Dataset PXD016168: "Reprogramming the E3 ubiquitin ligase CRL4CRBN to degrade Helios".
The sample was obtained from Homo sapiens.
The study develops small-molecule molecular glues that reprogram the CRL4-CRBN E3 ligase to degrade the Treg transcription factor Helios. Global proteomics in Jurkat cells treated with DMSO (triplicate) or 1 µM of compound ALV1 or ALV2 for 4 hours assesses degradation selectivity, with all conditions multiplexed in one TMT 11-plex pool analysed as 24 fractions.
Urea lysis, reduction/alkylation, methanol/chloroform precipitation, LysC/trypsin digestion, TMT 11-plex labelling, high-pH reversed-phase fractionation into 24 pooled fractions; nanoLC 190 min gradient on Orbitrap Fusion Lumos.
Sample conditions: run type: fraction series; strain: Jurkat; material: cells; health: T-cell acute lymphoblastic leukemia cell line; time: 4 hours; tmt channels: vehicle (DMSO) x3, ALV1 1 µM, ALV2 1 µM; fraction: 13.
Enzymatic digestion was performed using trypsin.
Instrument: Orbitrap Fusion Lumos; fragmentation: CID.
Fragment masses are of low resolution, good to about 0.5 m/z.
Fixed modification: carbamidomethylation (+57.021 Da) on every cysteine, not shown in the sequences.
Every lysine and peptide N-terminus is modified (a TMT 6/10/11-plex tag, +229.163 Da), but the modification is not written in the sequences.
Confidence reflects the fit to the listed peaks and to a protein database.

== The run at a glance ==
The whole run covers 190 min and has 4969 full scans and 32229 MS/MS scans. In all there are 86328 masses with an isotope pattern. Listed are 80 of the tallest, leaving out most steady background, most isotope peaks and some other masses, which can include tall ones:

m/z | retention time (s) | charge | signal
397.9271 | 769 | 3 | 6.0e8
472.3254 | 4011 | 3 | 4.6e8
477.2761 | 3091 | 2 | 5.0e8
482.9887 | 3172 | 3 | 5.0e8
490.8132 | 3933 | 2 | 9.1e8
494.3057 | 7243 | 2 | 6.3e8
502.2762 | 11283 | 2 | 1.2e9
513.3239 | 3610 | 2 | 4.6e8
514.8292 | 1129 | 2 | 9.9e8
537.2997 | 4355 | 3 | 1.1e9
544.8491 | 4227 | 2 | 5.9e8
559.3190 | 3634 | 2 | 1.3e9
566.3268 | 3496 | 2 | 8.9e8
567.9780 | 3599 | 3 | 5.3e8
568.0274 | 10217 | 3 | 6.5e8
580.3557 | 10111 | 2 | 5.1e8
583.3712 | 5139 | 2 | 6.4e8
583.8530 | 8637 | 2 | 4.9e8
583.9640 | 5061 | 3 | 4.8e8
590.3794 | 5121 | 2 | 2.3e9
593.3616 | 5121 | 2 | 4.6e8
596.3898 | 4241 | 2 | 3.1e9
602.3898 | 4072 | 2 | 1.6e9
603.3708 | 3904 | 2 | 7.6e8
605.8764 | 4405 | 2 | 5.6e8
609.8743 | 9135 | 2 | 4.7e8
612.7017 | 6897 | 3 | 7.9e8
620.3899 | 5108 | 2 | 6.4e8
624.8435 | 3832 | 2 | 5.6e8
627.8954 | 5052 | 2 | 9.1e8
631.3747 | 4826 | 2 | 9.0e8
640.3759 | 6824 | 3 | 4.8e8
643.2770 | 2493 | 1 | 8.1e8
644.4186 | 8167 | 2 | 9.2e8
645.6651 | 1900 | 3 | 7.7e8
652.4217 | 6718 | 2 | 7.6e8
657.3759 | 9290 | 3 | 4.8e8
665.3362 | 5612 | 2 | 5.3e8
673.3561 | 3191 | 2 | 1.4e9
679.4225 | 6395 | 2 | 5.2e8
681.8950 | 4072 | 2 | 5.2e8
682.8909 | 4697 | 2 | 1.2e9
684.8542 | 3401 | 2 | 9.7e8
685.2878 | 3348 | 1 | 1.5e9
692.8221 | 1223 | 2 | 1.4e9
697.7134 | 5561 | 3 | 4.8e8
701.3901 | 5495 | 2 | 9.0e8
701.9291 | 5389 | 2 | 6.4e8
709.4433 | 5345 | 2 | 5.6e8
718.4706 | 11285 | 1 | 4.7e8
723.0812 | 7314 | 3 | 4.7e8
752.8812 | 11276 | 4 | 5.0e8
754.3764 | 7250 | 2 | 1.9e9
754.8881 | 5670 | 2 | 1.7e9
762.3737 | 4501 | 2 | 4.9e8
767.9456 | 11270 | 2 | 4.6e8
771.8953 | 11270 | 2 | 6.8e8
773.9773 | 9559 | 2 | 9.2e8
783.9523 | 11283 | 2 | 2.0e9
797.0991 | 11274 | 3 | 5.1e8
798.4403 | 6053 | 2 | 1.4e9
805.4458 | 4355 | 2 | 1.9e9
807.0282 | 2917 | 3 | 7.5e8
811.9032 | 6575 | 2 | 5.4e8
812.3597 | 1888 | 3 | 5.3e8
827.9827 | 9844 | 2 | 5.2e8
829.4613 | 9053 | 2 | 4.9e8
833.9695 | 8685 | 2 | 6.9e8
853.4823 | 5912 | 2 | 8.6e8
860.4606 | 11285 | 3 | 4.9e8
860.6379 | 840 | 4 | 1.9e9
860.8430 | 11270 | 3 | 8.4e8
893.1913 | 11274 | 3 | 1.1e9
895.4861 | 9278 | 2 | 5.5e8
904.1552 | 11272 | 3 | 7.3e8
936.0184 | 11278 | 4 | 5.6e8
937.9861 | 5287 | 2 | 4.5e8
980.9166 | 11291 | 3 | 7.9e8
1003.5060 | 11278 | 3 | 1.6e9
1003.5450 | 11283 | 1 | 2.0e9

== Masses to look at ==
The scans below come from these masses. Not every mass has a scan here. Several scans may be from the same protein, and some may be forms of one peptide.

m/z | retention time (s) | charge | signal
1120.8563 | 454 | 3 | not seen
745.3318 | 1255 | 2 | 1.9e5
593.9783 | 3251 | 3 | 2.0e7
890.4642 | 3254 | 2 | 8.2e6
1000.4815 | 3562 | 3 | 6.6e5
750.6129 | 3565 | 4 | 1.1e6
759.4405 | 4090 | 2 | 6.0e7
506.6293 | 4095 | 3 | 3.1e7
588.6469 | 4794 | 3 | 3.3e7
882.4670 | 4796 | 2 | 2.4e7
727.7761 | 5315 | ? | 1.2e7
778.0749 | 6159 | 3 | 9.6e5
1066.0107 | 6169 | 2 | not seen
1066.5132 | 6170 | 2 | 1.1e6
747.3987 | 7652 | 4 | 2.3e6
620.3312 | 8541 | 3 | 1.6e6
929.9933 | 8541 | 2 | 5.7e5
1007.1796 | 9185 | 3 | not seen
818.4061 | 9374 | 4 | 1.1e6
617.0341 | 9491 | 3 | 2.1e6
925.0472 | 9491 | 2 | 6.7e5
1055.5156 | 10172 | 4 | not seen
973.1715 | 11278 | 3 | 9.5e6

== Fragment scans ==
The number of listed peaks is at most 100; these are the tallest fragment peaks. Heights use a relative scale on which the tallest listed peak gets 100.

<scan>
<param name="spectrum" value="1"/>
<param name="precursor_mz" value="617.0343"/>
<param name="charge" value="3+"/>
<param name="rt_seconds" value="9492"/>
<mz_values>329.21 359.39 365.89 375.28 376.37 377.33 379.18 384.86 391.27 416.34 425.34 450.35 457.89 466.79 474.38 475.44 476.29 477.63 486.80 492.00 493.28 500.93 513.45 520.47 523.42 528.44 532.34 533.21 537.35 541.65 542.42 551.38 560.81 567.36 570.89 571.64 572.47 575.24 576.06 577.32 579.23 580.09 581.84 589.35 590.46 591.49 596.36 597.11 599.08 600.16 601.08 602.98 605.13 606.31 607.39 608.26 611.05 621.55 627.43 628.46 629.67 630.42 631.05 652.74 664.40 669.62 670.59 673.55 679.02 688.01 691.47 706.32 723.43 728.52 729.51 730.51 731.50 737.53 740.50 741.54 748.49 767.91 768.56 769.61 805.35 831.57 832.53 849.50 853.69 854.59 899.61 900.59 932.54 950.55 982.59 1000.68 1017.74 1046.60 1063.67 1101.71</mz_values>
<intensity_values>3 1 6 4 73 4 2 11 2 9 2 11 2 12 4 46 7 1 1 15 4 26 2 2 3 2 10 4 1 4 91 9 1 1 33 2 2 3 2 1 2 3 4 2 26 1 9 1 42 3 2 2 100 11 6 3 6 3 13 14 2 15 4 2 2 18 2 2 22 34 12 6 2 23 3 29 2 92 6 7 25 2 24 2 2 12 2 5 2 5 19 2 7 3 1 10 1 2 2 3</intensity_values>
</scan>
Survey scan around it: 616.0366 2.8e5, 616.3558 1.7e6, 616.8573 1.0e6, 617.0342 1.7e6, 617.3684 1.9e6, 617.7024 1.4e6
Peak annotations:
| m/z | ion |
|---|---|
| 376.37 | y1 |
| 475.44 | y2 |
| 590.46 | y3 |
| 691.47 | y4 |
| 748.49 | y5 |
| 849.50 | y6 |
| 950.55 | y7 |
| 329.21 | b1 |
| 768.56 | b6 |
| 384.86 | b6++ |
| 899.61 | b7 |
| 450.35 | b7++ |
| 1000.68 | b8 |
| 500.93 | b8++ |
| 1101.71 | b9 |
| 551.38 | b9++ |
| 630.42 | b11++ |
| 688.01 | b12++ |
| 737.53 | b13++ |
| 572.47 | y3-H2O |
| 730.51 | y5-H2O |
| 831.57 | y6-H2O |
| 932.54 | y7-H2O |
| 466.79 | y7-H2O++ |
| 1063.67 | y8-H2O |
| 532.34 | y8-H2O++ |
| 492.00 | b8-H2O++ |
| 570.89 | b10-H2O++ |
| 679.02 | b12-H2O++ |
| 728.52 | b13-H2O++ |
| 542.42 | b9-H2O++ or a4 |
| 377.33 | y1 isotope |
| 476.29 | y2 isotope |
| 591.49 | y3 isotope |
| 769.61 | b6 isotope |
| 832.53 | y6-H2O isotope |
| 900.59 | b7 isotope |
Peptide matches:
1. VLAGVVMTTGTDVK, 0.99
Protein: Double-stranded RNA-specific editase 1 (ADARB1, P78563)

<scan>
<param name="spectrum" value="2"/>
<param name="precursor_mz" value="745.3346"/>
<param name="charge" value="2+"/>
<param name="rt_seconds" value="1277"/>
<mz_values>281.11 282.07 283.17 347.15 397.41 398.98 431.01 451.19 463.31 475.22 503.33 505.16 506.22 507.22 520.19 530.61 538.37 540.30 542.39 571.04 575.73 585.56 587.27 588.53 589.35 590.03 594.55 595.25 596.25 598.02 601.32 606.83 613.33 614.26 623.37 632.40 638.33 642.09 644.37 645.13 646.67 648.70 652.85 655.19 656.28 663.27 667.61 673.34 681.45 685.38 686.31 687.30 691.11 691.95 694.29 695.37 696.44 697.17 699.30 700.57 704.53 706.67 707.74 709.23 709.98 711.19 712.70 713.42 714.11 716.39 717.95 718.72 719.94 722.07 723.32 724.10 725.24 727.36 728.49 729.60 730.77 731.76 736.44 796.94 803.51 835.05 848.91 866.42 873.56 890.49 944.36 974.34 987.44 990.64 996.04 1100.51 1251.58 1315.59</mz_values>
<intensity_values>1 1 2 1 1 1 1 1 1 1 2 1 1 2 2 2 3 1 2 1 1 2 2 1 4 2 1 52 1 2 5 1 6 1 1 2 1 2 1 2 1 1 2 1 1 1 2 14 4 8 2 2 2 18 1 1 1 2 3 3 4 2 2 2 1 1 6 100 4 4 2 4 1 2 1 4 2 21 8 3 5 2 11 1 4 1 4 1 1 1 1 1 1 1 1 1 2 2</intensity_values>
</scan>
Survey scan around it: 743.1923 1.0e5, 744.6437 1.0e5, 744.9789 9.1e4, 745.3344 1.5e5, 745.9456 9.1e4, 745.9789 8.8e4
Peak annotations:
| m/z | ion |
|---|---|
| 687.30 | y5 |
| 503.33 | b2 |
| 803.51 | b5 |
| 589.35 | a3 |
| 736.44 | prec-H2O++ |
Peptide matches:
1. CINGEYM[+15.9949]SDR, 0.90
Protein: Double-stranded RNA-specific editase 1 (ADARB1, P78563)

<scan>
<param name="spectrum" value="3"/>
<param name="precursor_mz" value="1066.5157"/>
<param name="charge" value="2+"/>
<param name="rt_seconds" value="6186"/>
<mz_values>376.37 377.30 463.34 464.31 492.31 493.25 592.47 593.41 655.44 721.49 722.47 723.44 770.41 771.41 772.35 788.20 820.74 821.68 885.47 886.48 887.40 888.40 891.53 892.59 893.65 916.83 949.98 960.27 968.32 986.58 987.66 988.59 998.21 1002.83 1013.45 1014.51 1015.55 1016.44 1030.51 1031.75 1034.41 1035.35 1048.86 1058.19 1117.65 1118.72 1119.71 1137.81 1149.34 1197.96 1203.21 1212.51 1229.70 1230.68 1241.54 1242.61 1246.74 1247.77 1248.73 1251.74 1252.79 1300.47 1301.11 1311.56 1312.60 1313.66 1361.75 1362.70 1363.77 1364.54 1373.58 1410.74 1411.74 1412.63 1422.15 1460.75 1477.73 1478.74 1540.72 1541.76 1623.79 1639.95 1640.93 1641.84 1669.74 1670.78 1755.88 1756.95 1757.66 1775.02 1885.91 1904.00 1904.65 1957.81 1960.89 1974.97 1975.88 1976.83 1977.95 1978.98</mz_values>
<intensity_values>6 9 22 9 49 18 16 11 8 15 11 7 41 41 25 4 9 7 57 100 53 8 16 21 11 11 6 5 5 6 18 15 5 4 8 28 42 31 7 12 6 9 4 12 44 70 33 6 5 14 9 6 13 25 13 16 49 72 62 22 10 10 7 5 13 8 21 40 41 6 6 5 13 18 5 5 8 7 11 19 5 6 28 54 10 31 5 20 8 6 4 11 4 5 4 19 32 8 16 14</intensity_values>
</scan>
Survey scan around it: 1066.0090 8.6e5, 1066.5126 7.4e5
Peak annotations:
| m/z | ion |
|---|---|
| 376.37 | y1 |
| 463.34 | y2 |
| 592.47 | y3 |
| 721.49 | y4 |
| 891.53 | y6 |
| 1117.65 | y8 |
| 1246.74 | y9 |
| 1361.75 | y10 |
| 1639.95 | y12 |
| 377.30 | b1 |
| 492.31 | b2 |
| 655.44 | b3 |
| 770.41 | b4 |
| 885.47 | b5 |
| 1014.51 | b6 |
| 1311.56 | b9 |
| 1410.74 | b10 |
| 1755.88 | b13 |
| 1229.70 | y9-NH3 |
| 986.58 | a6 |
| 1212.51 | a8 |
| 493.25 | b2 isotope |
Peptide matches:
1. FDYDDEPEAVEESK with an M+1 precursor, 0.99
Protein: SR-related and CTD-associated factor 4 (SCAF4, O95104)

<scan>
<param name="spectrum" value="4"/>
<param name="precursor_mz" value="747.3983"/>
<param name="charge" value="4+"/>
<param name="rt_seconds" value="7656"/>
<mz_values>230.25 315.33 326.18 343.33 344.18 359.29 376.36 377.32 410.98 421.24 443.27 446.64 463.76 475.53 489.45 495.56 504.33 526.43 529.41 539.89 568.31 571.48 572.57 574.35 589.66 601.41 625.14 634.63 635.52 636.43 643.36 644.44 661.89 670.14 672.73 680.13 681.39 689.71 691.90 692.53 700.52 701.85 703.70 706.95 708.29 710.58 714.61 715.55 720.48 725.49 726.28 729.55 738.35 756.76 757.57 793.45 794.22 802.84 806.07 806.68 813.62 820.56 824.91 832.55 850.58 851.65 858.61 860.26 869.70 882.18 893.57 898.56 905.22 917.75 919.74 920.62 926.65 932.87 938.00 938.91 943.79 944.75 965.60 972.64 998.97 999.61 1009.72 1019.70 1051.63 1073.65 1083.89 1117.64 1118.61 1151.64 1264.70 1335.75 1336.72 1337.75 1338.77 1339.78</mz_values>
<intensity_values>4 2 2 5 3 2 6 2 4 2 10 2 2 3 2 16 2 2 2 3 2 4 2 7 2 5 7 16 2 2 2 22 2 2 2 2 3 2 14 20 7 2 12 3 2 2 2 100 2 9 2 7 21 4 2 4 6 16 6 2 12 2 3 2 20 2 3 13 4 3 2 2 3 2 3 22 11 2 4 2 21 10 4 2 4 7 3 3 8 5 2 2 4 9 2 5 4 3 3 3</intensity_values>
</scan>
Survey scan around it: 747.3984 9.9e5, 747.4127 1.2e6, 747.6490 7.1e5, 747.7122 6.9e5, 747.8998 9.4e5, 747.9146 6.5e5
Peak annotations:
| m/z | ion |
|---|---|
| 376.36 | y1 |
| 738.35 | y9++ |
| 802.84 | y10++ |
| 860.26 | y11++ |
| 998.97 | y13++ |
| 343.33 | b1 |
| 571.48 | b3 |
| 495.56 | b6++ |
| 634.63 | b8++ |
| 691.90 | b9++ |
| 715.55 | y2-H2O |
| 315.33 | a1 |
| 377.32 | y1 isotope |
| 572.57 | b3 isotope |
Peptide matches:
1. LLDRFDYDDEPEAVEESKK with an M+1 precursor, 0.99
Protein: SR-related and CTD-associated factor 4 (SCAF4, O95104)

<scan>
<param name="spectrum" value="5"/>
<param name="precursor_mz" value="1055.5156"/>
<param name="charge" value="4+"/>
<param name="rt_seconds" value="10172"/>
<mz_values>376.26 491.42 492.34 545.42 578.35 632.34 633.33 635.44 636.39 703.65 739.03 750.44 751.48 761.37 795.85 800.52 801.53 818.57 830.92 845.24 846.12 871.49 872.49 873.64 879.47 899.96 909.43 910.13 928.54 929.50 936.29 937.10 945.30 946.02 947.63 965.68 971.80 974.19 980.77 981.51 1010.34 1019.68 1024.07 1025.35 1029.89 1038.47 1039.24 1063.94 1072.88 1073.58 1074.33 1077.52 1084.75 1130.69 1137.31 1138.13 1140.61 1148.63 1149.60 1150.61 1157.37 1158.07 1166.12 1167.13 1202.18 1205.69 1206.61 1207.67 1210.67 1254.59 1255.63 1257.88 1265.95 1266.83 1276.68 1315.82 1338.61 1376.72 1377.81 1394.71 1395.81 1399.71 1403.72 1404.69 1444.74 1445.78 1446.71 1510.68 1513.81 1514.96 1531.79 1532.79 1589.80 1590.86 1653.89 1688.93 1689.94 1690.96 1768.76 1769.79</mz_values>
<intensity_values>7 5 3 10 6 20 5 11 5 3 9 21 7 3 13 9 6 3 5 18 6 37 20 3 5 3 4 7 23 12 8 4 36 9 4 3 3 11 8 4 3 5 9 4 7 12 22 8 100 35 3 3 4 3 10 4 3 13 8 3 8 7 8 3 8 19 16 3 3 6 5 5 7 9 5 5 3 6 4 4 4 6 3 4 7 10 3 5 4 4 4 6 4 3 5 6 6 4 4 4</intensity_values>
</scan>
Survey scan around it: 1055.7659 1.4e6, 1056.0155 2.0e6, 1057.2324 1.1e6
Peak annotations:
| m/z | ion |
|---|---|
| 491.42 | y2 |
| 578.35 | y3 |
| 635.44 | y4 |
| 750.44 | y5 |
| 879.47 | y6 |
| 945.30 | y15++ |
| 1024.07 | y17++ |
| 1072.88 | y18++ |
| 1137.31 | y19++ |
| 1315.82 | y22++ |
| 545.42 | b3 |
| 632.34 | b4 |
| 800.52 | b6 |
| 871.49 | b7 |
| 928.54 | b8 |
| 739.03 | b13++ |
| 1589.80 | b14 |
| 1688.93 | b15 |
| 845.24 | b15++ |
| 974.19 | b17++ |
| 1038.47 | b18++ |
| 1130.69 | b20++ |
| 1166.12 | b21++ |
| 1157.37 | b21-H2O++ |
| 1205.69 | b22-H2O++ |
| 633.33 | b4 isotope |
| 636.39 | y4 isotope |
| 751.48 | y5 isotope |
| 801.53 | b6 isotope |
| 872.49 | b7 isotope |
| 929.50 | b8 isotope |
| 1590.86 | b14 isotope |
| 1689.94 | b15 isotope |
Peptide matches:
1. EGESPAAGPPPQELVEEEPSAPPTLLEEETEDGSDK, 0.99
Protein: Proline-, glutamic acid- and leucine-rich protein 1 (PELP1, Q8IZL8)

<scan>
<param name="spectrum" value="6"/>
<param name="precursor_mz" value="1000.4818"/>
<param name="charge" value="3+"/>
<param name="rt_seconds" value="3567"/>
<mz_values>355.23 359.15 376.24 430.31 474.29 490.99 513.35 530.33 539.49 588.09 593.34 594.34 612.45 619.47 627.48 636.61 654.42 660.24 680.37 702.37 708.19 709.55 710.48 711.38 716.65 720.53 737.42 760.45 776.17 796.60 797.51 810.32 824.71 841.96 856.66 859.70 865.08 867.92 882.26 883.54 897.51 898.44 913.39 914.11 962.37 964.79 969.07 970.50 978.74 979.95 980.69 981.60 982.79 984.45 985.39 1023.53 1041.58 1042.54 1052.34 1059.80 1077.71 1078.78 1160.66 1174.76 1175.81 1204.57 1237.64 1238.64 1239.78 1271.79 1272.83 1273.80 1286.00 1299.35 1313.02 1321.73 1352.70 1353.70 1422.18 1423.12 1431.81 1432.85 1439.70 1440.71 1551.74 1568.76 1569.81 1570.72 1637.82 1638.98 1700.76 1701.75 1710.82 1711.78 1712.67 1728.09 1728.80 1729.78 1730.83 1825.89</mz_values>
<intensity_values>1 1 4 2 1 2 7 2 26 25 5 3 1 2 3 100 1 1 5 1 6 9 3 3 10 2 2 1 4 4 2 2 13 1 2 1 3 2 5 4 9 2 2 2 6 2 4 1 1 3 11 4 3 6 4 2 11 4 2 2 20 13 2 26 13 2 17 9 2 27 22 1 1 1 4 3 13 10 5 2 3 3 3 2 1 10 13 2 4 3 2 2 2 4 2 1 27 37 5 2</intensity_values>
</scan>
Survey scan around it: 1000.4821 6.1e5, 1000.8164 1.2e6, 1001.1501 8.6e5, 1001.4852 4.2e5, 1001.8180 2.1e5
Peak annotations:
| m/z | ion |
|---|---|
| 376.24 | y1 |
| 513.35 | y2 |
| 709.55 | y4 |
| 796.60 | y5 |
| 883.54 | y6 |
| 980.69 | y7 |
| 490.99 | y7++ |
| 1077.71 | y8 |
| 539.49 | y8++ |
| 1174.76 | y9 |
| 588.09 | y9++ |
| 1271.79 | y10 |
| 636.61 | y10++ |
| 1431.81 | y11 |
| 716.65 | y11++ |
| 824.71 | y13++ |
| 882.26 | y14++ |
| 1160.66 | y20++ |
| 430.31 | b2 |
| 593.34 | b3 |
| 680.37 | b4 |
| 737.42 | b5 |
| 897.51 | b6 |
| 984.45 | b7 |
| 1041.58 | b8 |
| 1237.64 | b10 |
| 1352.70 | b11 |
| 1439.70 | b12 |
| 720.53 | b12++ |
| 1568.76 | b13 |
| 1728.80 | b14 |
| 865.08 | b14++ |
| 1825.89 | b15 |
| 1023.53 | b8-H2O |
| 1710.82 | b14-H2O |
| 710.48 | y4 isotope |
| 797.51 | y5 isotope |
| 898.44 | b6 isotope |
| 981.60 | y7 isotope |
| 985.39 | b7 isotope |
| 1042.54 | b8 isotope |
| 1078.78 | y8 isotope |
| 1175.81 | y9 isotope |
| 1238.64 | b10 isotope |
| 1272.83 | y10 isotope |
| 1353.70 | b11 isotope |
| 1432.85 | y11 isotope |
| 1440.71 | b12 isotope |
Peptide matches:
1. EAYSGCSGPVDSECPPPPSSPVHK, 0.99
Protein: Actin filament-associated protein 1 (AFAP1, Q8N556)

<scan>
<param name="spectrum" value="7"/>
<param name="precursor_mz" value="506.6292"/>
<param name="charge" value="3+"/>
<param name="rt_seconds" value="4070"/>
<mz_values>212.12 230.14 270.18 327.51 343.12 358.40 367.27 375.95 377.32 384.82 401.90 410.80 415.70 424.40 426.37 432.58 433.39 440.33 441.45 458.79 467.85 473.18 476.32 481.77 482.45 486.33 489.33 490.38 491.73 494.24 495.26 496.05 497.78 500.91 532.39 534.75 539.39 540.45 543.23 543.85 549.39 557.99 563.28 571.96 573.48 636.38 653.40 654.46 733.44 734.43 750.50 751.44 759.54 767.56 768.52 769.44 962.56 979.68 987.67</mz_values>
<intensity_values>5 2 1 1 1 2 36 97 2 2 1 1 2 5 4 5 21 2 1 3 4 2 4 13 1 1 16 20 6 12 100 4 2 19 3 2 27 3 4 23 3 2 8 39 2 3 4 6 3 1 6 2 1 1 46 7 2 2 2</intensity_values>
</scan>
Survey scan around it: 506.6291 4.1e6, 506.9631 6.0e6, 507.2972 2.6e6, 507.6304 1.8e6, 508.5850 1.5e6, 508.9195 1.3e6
Peak annotations:
| m/z | ion |
|---|---|
| 653.40 | y3 |
| 375.95 | y4++ |
| 426.37 | b2 |
| 654.46 | b4 |
| 768.52 | b5 |
| 571.96 | b8++ |
| 733.44 | y4-NH3 |
| 490.38 | y6++ or b7++ |
| 539.39 | y2 or b3 |
| 563.28 | b8-H2O++ or b8-NH3++ |
| 500.91 | prec-H2O+++ |
| 734.43 | y4-NH3 isotope |
| 769.44 | b5 isotope |
Peptide matches:
1. PVIDNPNYK, 0.99
Protein: Calnexin (CANX, P27824)

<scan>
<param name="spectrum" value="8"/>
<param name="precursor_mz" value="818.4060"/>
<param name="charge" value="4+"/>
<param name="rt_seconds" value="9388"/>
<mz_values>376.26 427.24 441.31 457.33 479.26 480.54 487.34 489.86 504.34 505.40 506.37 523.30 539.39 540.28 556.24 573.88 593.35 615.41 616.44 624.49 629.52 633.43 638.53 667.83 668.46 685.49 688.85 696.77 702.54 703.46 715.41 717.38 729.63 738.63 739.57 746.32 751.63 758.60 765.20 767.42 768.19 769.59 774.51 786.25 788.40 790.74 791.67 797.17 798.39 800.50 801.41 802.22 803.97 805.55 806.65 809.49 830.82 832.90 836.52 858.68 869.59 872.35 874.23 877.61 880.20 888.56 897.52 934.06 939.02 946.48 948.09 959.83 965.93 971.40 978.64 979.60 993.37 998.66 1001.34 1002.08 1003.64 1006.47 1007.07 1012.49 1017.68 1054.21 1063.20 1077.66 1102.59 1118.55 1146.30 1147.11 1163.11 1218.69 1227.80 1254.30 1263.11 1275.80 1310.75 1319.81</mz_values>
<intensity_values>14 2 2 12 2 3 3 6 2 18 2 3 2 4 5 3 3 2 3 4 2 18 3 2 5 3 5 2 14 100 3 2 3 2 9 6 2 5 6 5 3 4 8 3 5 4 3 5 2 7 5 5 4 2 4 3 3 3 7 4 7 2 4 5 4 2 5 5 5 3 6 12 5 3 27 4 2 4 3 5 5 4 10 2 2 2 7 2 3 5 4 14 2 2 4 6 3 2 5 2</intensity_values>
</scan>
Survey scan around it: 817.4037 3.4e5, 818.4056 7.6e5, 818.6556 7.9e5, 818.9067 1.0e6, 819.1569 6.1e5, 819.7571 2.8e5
Peak annotations:
| m/z | ion |
|---|---|
| 376.26 | y1 |
| 505.40 | y2 |
| 633.43 | y3 |
| 1017.68 | y7 |
| 739.57 | y11++ |
| 1147.11 | y18++ |
| 457.33 | b2 |
| 877.61 | b6 |
| 978.64 | b7 |
| 1275.80 | b10 |
| 506.37 | y2 isotope |
| 979.60 | b7 isotope |
Peptide matches:
1. VQPPPETPAEEEMETETEAEALQEK, 0.99
Protein: Proline-, glutamic acid- and leucine-rich protein 1 (PELP1, Q8IZL8)

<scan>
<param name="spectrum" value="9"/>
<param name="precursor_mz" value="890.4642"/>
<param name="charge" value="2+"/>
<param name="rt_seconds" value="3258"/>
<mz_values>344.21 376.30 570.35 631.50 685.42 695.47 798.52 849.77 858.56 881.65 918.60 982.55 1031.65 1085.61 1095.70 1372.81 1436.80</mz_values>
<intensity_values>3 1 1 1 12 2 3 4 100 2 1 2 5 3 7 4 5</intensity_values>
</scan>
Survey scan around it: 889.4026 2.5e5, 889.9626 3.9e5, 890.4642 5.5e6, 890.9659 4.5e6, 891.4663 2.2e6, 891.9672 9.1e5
Peak annotations:
| m/z | ion |
|---|---|
| 376.30 | y1 |
| 695.47 | y4 |
| 982.55 | y7 |
| 1095.70 | y8 |
| 1436.80 | y11 |
| 344.21 | b1 |
| 570.35 | b3 |
| 685.42 | b4 |
| 798.52 | b5 |
| 1085.61 | b8 |
Peptide matches:
1. NPEDLSAETM[+15.9949]AK, 0.99
Protein: Protein phosphatase methylesterase 1 (PPME1, Q9Y570)

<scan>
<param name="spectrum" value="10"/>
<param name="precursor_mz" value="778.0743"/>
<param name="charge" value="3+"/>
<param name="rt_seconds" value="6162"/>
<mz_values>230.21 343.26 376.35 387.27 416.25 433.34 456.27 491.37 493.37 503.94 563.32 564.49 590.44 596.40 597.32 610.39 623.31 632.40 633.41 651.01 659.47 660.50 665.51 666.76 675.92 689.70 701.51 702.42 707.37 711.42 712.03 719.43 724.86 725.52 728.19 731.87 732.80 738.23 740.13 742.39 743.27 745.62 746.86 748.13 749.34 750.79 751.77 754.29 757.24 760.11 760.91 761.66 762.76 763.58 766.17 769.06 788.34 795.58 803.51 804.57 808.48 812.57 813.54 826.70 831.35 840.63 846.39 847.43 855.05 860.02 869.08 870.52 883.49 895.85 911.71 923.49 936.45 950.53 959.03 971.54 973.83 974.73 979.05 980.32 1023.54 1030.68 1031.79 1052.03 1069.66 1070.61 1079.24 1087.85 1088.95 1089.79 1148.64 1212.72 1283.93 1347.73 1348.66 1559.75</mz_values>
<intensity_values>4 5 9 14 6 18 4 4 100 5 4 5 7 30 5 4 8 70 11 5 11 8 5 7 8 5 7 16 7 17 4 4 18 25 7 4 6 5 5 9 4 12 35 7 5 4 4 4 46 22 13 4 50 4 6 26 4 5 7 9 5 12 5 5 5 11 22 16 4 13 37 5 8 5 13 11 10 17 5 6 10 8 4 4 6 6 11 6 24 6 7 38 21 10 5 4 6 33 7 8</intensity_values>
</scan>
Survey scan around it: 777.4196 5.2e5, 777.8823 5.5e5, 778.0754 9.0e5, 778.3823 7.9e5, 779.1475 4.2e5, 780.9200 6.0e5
Peak annotations:
| m/z | ion |
|---|---|
| 376.35 | y1 |
| 433.34 | y2 |
| 596.40 | y3 |
| 725.52 | y4 |
| 840.63 | y5 |
| 911.71 | y6 |
| 1069.66 | y8 |
| 1347.73 | y10 |
| 731.87 | y11++ |
| 1559.75 | y12 |
| 959.03 | y13++ |
| 416.25 | b1 |
| 387.27 | b2++ |
| 493.37 | b4++ |
| 632.40 | b6++ |
| 675.92 | b7++ |
| 711.42 | b8++ |
| 746.86 | b9++ |
| 804.57 | b10++ |
| 869.08 | b11++ |
| 979.05 | b13++ |
| 702.42 | b8-H2O++ |
| 860.02 | b11-H2O++ |
| 745.62 | a2 |
| 597.32 | y3 isotope |
| 1070.61 | y8 isotope |
| 1348.66 | y10 isotope |
Peptide matches:
1. WKPDYDSAAS[+27.9949]EYGK, 0.80
Protein: Gamma-soluble NSF attachment protein (NAPG, Q99747), if the peptide is right

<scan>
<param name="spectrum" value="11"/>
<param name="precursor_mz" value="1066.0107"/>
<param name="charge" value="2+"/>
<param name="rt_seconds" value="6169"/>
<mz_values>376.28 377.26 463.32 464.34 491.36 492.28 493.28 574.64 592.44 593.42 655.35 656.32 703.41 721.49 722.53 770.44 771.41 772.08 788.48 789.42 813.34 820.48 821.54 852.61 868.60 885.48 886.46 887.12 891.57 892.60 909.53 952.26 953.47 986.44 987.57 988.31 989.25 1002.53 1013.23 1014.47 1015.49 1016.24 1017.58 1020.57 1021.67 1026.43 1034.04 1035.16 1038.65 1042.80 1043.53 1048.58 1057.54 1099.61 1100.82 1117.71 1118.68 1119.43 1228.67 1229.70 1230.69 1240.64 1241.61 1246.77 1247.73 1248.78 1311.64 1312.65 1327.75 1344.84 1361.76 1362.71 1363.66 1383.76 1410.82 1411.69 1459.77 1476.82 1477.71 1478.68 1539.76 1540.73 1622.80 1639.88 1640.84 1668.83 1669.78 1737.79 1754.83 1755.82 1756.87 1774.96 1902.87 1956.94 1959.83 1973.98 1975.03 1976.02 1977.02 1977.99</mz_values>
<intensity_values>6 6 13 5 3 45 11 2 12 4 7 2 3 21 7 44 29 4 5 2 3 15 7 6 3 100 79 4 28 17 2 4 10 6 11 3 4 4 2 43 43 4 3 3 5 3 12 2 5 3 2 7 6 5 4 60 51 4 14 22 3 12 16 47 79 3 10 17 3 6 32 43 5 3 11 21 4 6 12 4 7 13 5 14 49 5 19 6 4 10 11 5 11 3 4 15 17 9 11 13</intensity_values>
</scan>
Peak annotations:
| m/z | ion |
|---|---|
| 376.28 | y1 |
| 463.32 | y2 |
| 592.44 | y3 |
| 721.49 | y4 |
| 891.57 | y6 |
| 1020.57 | y7 |
| 1117.71 | y8 |
| 1246.77 | y9 |
| 1361.76 | y10 |
| 1476.82 | y11 |
| 1639.88 | y12 |
| 1754.83 | y13 |
| 377.26 | b1 |
| 492.28 | b2 |
| 655.35 | b3 |
| 770.44 | b4 |
| 885.48 | b5 |
| 1014.47 | b6 |
| 1240.64 | b8 |
| 1311.64 | b9 |
| 1410.82 | b10 |
| 1539.76 | b11 |
| 1668.83 | b12 |
| 1755.82 | b13 |
| 703.41 | y4-H2O |
| 1002.53 | y7-H2O |
| 1099.61 | y8-H2O |
| 1228.67 | y9-H2O |
| 1229.70 | y9-NH3 |
| 1459.77 | y11-NH3 |
| 1622.80 | y12-NH3 |
| 986.44 | a6 |
| 1640.84 | a12 |
| 820.48 | y5 or y12++ |
| 493.28 | b2 isotope |
| 593.42 | y3 isotope |
| 656.32 | b3 isotope |
| 722.53 | y4 isotope |
| 892.60 | y6 isotope |
| 1118.68 | y8 isotope |
| 1230.69 | y9-NH3 isotope |
| 1756.87 | b13 isotope |
Peptide matches:
1. FDYDDEPEAVEESK, 0.99
Protein: SR-related and CTD-associated factor 4 (SCAF4, O95104)

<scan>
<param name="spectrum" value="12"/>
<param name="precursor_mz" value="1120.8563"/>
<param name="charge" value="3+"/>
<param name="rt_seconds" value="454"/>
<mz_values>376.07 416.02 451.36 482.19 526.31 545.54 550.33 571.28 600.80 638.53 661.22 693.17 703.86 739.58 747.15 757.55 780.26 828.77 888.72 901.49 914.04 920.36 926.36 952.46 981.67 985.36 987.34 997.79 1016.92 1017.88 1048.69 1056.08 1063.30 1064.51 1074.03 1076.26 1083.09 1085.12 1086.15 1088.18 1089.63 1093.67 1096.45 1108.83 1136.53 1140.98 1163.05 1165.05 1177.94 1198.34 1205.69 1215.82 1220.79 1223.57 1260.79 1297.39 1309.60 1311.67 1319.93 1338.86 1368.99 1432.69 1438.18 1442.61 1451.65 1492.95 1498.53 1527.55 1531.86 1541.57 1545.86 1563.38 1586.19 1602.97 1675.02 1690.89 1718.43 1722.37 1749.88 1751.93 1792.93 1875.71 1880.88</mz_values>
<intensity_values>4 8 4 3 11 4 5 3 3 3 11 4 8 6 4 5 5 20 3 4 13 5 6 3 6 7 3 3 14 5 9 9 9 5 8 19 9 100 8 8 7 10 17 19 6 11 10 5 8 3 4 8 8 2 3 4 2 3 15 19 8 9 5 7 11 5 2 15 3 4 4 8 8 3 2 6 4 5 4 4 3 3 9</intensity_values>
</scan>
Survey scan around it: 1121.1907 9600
Peak annotations: -
Peptide matches: unknown

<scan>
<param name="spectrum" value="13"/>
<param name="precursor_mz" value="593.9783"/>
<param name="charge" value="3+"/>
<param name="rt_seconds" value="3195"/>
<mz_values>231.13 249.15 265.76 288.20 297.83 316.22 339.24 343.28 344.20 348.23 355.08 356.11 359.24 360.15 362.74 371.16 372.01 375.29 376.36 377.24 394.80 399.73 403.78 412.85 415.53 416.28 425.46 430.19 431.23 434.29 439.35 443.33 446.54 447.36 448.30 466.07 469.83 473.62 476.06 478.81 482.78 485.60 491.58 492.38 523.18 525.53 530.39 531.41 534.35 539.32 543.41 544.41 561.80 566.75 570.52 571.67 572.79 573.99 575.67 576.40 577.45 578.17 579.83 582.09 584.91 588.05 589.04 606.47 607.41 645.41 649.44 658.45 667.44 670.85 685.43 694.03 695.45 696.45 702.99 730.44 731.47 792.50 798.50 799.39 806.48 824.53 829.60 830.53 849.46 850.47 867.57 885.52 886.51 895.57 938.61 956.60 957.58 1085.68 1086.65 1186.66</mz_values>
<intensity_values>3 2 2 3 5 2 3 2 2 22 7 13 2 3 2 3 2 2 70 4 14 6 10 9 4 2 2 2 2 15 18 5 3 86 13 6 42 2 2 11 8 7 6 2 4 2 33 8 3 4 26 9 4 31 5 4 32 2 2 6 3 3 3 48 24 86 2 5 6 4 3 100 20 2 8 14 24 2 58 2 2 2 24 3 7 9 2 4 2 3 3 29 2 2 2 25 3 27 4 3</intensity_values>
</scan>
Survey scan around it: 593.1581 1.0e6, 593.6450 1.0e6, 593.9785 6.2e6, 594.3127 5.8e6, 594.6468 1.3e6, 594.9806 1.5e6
The same neutral mass as scan 9, at another charge. Recurring here: that scan's b1, b3, b4, b5, b8, y1 and y4.
Peak annotations:
| m/z | ion |
|---|---|
| 376.36 | y1 |
| 447.36 | y2 |
| 695.45 | y4 |
| 348.23 | y4++ |
| 824.53 | y5 |
| 412.85 | y5++ |
| 895.57 | y6 |
| 344.20 | b1 |
| 570.52 | b3 |
| 685.43 | b4 |
| 798.50 | b5 |
| 885.52 | b6 |
| 443.33 | b6++ |
| 956.60 | b7 |
| 478.81 | b7++ |
| 1085.68 | b8 |
| 543.41 | b8++ |
| 1186.66 | b9 |
| 702.99 | b11++ |
| 576.40 | y3-H2O |
| 806.48 | y5-H2O |
| 439.35 | y6-H2O++ |
| 482.78 | y7-H2O++ |
| 434.29 | b6-H2O++ |
| 469.83 | b7-H2O++ |
| 584.91 | b9-H2O++ |
| 658.45 | b10-H2O++ |
| 694.03 | b11-H2O++ |
| 667.44 | b4-H2O or b10++ |
| 588.05 | prec-H2O+++ |
| 377.24 | y1 isotope |
| 696.45 | y4 isotope |
| 799.39 | b5 isotope |
| 886.51 | b6 isotope |
| 957.58 | b7 isotope |
| 1086.65 | b8 isotope |
Peptide matches:
1. NPEDLSAETM[+15.9949]AK, 0.99
Protein: Protein phosphatase methylesterase 1 (PPME1, Q9Y570)

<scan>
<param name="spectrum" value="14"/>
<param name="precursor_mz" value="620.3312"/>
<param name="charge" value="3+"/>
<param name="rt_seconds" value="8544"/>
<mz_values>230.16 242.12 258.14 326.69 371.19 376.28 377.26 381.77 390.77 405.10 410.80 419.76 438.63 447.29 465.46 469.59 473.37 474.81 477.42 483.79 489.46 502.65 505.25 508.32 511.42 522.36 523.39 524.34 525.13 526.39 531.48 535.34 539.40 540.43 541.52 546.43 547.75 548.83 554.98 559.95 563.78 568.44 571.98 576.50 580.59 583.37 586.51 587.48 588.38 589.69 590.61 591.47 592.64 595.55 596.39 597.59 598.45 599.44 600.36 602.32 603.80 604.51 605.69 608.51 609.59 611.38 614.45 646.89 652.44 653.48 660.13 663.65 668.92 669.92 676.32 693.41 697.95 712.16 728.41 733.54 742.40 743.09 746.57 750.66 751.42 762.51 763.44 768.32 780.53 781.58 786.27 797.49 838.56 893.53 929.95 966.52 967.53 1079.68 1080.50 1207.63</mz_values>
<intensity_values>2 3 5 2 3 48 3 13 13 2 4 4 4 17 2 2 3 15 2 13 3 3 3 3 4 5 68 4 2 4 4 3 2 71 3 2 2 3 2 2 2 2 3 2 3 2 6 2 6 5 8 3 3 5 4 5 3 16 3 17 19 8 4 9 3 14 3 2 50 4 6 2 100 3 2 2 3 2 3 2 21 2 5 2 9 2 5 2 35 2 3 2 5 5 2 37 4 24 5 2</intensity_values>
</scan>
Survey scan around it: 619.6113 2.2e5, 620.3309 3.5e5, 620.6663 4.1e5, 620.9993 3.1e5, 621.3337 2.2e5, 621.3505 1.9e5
Peak annotations:
| m/z | ion |
|---|---|
| 376.28 | y1 |
| 523.39 | y2 |
| 652.44 | y3 |
| 780.53 | y4 |
| 390.77 | y4++ |
| 893.53 | y5 |
| 447.29 | y5++ |
| 511.42 | y6++ |
| 554.98 | y7++ |
| 508.32 | b2 |
| 751.42 | b4 |
| 838.56 | b5 |
| 419.76 | b5++ |
| 966.52 | b6 |
| 483.79 | b6++ |
| 1079.68 | b7 |
| 540.43 | b7++ |
| 1207.63 | b8 |
| 668.92 | b9++ |
| 742.40 | b10++ |
| 763.44 | y4-NH3 |
| 474.81 | b6-H2O++ |
| 377.26 | y1 isotope |
| 524.34 | y2 isotope |
| 653.48 | y3 isotope |
| 781.58 | y4 isotope |
| 967.53 | b6 isotope |
| 1080.50 | b7 isotope |
Peptide matches:
1. MFDQSQIQEFK, 0.99
Protein: Myosin regulatory light chain 12A (MYL12A, P19105) (or a close relative)

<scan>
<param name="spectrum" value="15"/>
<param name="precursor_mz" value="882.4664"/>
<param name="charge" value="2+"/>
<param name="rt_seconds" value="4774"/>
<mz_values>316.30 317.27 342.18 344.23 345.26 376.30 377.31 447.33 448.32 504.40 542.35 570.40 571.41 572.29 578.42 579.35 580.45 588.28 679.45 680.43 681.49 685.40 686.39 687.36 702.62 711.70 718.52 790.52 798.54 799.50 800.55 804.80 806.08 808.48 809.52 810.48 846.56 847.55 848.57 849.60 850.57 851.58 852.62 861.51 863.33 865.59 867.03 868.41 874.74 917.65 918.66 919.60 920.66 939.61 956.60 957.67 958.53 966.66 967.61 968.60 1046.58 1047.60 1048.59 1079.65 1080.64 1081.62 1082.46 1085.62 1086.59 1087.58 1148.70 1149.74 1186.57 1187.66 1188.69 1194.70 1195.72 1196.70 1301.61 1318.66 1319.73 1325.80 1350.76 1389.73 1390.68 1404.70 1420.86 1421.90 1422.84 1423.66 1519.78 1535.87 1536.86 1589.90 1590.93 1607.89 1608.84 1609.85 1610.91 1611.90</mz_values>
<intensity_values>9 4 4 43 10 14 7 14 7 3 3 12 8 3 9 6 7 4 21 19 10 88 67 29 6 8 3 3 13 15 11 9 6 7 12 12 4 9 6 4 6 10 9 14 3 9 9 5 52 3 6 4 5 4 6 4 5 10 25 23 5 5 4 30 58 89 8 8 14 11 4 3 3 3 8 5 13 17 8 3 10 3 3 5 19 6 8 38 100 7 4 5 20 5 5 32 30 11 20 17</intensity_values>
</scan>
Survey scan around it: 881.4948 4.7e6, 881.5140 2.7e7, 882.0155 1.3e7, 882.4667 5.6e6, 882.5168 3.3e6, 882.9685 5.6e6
Relative to scan 13, the neutral mass is about 15.99 Da lighter. The peaks in common include scan 13's b3, b4, b5, b7, b8, b9, y1 and y2. Moved by the same mass: that scan's y4 to 679.45, y5 to 808.48.
Peak annotations:
| m/z | ion |
|---|---|
| 376.30 | y1 |
| 447.33 | y2 |
| 578.42 | y3 |
| 679.45 | y4 |
| 808.48 | y5 |
| 966.66 | y7 |
| 1079.65 | y8 |
| 1194.70 | y9 |
| 1420.86 | y11 |
| 344.23 | b1 |
| 570.40 | b3 |
| 685.40 | b4 |
| 798.54 | b5 |
| 956.60 | b7 |
| 1085.62 | b8 |
| 1186.57 | b9 |
| 790.52 | y5-H2O |
| 861.51 | y6-H2O |
| 868.41 | b6-NH3 |
| 939.61 | b7-NH3 |
| 316.30 | a1 |
| 542.35 | a3 |
| 957.67 | b7 isotope |
| 1187.66 | b9 isotope |
Peptide matches:
1. NPEDLSAETMAK, 0.99
Protein: Protein phosphatase methylesterase 1 (PPME1, Q9Y570)

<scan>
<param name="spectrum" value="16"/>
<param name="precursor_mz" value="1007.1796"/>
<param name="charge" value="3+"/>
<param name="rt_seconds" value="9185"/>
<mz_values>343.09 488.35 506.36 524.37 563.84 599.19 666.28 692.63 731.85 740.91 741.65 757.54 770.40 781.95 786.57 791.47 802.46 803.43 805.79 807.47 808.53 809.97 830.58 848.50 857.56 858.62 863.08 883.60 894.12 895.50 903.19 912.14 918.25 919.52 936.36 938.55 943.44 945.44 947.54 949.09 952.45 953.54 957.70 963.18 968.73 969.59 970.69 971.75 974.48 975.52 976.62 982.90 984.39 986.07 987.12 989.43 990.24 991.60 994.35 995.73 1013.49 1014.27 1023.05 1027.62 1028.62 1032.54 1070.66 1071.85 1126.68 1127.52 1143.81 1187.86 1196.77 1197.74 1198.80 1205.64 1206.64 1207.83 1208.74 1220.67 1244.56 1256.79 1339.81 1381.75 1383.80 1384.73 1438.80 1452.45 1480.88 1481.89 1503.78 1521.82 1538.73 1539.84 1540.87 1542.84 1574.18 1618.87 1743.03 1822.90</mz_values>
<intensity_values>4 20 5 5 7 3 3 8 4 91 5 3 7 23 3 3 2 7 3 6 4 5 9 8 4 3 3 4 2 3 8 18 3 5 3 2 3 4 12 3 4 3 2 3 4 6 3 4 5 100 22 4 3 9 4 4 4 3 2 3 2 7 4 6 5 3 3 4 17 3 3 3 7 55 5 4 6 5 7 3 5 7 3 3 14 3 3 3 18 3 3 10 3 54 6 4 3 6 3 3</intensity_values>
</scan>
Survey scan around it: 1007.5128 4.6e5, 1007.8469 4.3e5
Peak annotations:
| m/z | ion |
|---|---|
| 975.52 | y9 |
| 488.35 | y9++ |
| 1383.80 | y13 |
| 692.63 | y13++ |
| 1480.88 | y14 |
| 740.91 | y14++ |
| 791.47 | y15++ |
| 1822.90 | y18 |
| 912.14 | y18++ |
| 947.54 | y19++ |
| 803.43 | b6 |
| 1013.49 | b8 |
| 1126.68 | b9 |
| 1197.74 | b10 |
| 1381.75 | b12 |
| 1438.80 | b13 |
| 1539.84 | b14 |
| 1521.82 | b14-H2O |
| 1618.87 | b15-H2O |
| 976.62 | y9 isotope |
| 1127.52 | b9 isotope |
| 1198.80 | b10 isotope |
| 1384.73 | y13 isotope |
| 1481.89 | y14 isotope |
| 1540.87 | b14 isotope |
Peptide matches:
1. AGSNEDPILAPSGTPPPTIPPDETFGGR, 0.90
Protein: Proline-, glutamic acid- and leucine-rich protein 1 (PELP1, Q8IZL8)

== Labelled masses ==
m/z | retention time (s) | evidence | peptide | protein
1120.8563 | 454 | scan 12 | not assigned | -
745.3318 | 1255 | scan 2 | CINGEYM[+15.9949]SDR | ADARB1
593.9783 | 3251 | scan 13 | NPEDLSAETM[+15.9949]AK | PPME1
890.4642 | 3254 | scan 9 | NPEDLSAETM[+15.9949]AK | PPME1
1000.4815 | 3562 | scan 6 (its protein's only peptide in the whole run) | EAYSGCSGPVDSECPPPPSSPVHK | AFAP1 (rests on one peptide)
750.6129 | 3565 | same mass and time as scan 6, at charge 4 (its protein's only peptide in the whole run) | EAYSGCSGPVDSECPPPPSSPVHK | AFAP1 (rests on one peptide)
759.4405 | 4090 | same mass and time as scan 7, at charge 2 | PVIDNPNYK | CANX
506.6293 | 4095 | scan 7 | PVIDNPNYK | CANX
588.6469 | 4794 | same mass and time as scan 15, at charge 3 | NPEDLSAETMAK | PPME1
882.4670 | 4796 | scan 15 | NPEDLSAETMAK | PPME1
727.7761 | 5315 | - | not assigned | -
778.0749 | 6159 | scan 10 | WKPDYDSAAS[+27.9949]EYGK (uncertain) | NAPG, if the peptide is right
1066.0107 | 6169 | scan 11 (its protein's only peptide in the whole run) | FDYDDEPEAVEESK | SCAF4 (rests on one peptide)
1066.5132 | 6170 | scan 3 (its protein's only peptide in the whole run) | FDYDDEPEAVEESK with an M+1 precursor | SCAF4 (rests on one peptide)
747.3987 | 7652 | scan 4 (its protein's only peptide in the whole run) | LLDRFDYDDEPEAVEESKK with an M+1 precursor | SCAF4 (rests on one peptide)
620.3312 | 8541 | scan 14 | MFDQSQIQEFK | MYL12A (or a close relative)
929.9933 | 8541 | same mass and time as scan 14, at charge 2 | MFDQSQIQEFK | MYL12A (or a close relative)
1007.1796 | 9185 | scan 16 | AGSNEDPILAPSGTPPPTIPPDETFGGR | PELP1
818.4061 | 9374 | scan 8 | VQPPPETPAEEEMETETEAEALQEK | PELP1
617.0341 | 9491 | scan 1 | VLAGVVMTTGTDVK | ADARB1
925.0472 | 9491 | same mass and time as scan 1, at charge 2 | VLAGVVMTTGTDVK | ADARB1
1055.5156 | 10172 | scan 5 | EGESPAAGPPPQELVEEEPSAPPTLLEEETEDGSDK | PELP1
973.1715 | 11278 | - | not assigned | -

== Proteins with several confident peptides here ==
- Scans 1 and 2: 2 peptides of Double-stranded RNA-specific editase 1 (ADARB1, P78563). These scans cover residues 351-364 and 377-386 of its 741 residues.
- Scans 3, 4 and 11: 2 peptides of SR-related and CTD-associated factor 4 (SCAF4, O95104). These scans cover residues 261-279 of its 1147 residues.
- Scans 5, 8 and 16: 3 peptides of Proline-, glutamic acid- and leucine-rich protein 1 (PELP1, Q8IZL8). These scans cover residues 732-759 and 1040-1100 of its 1130 residues.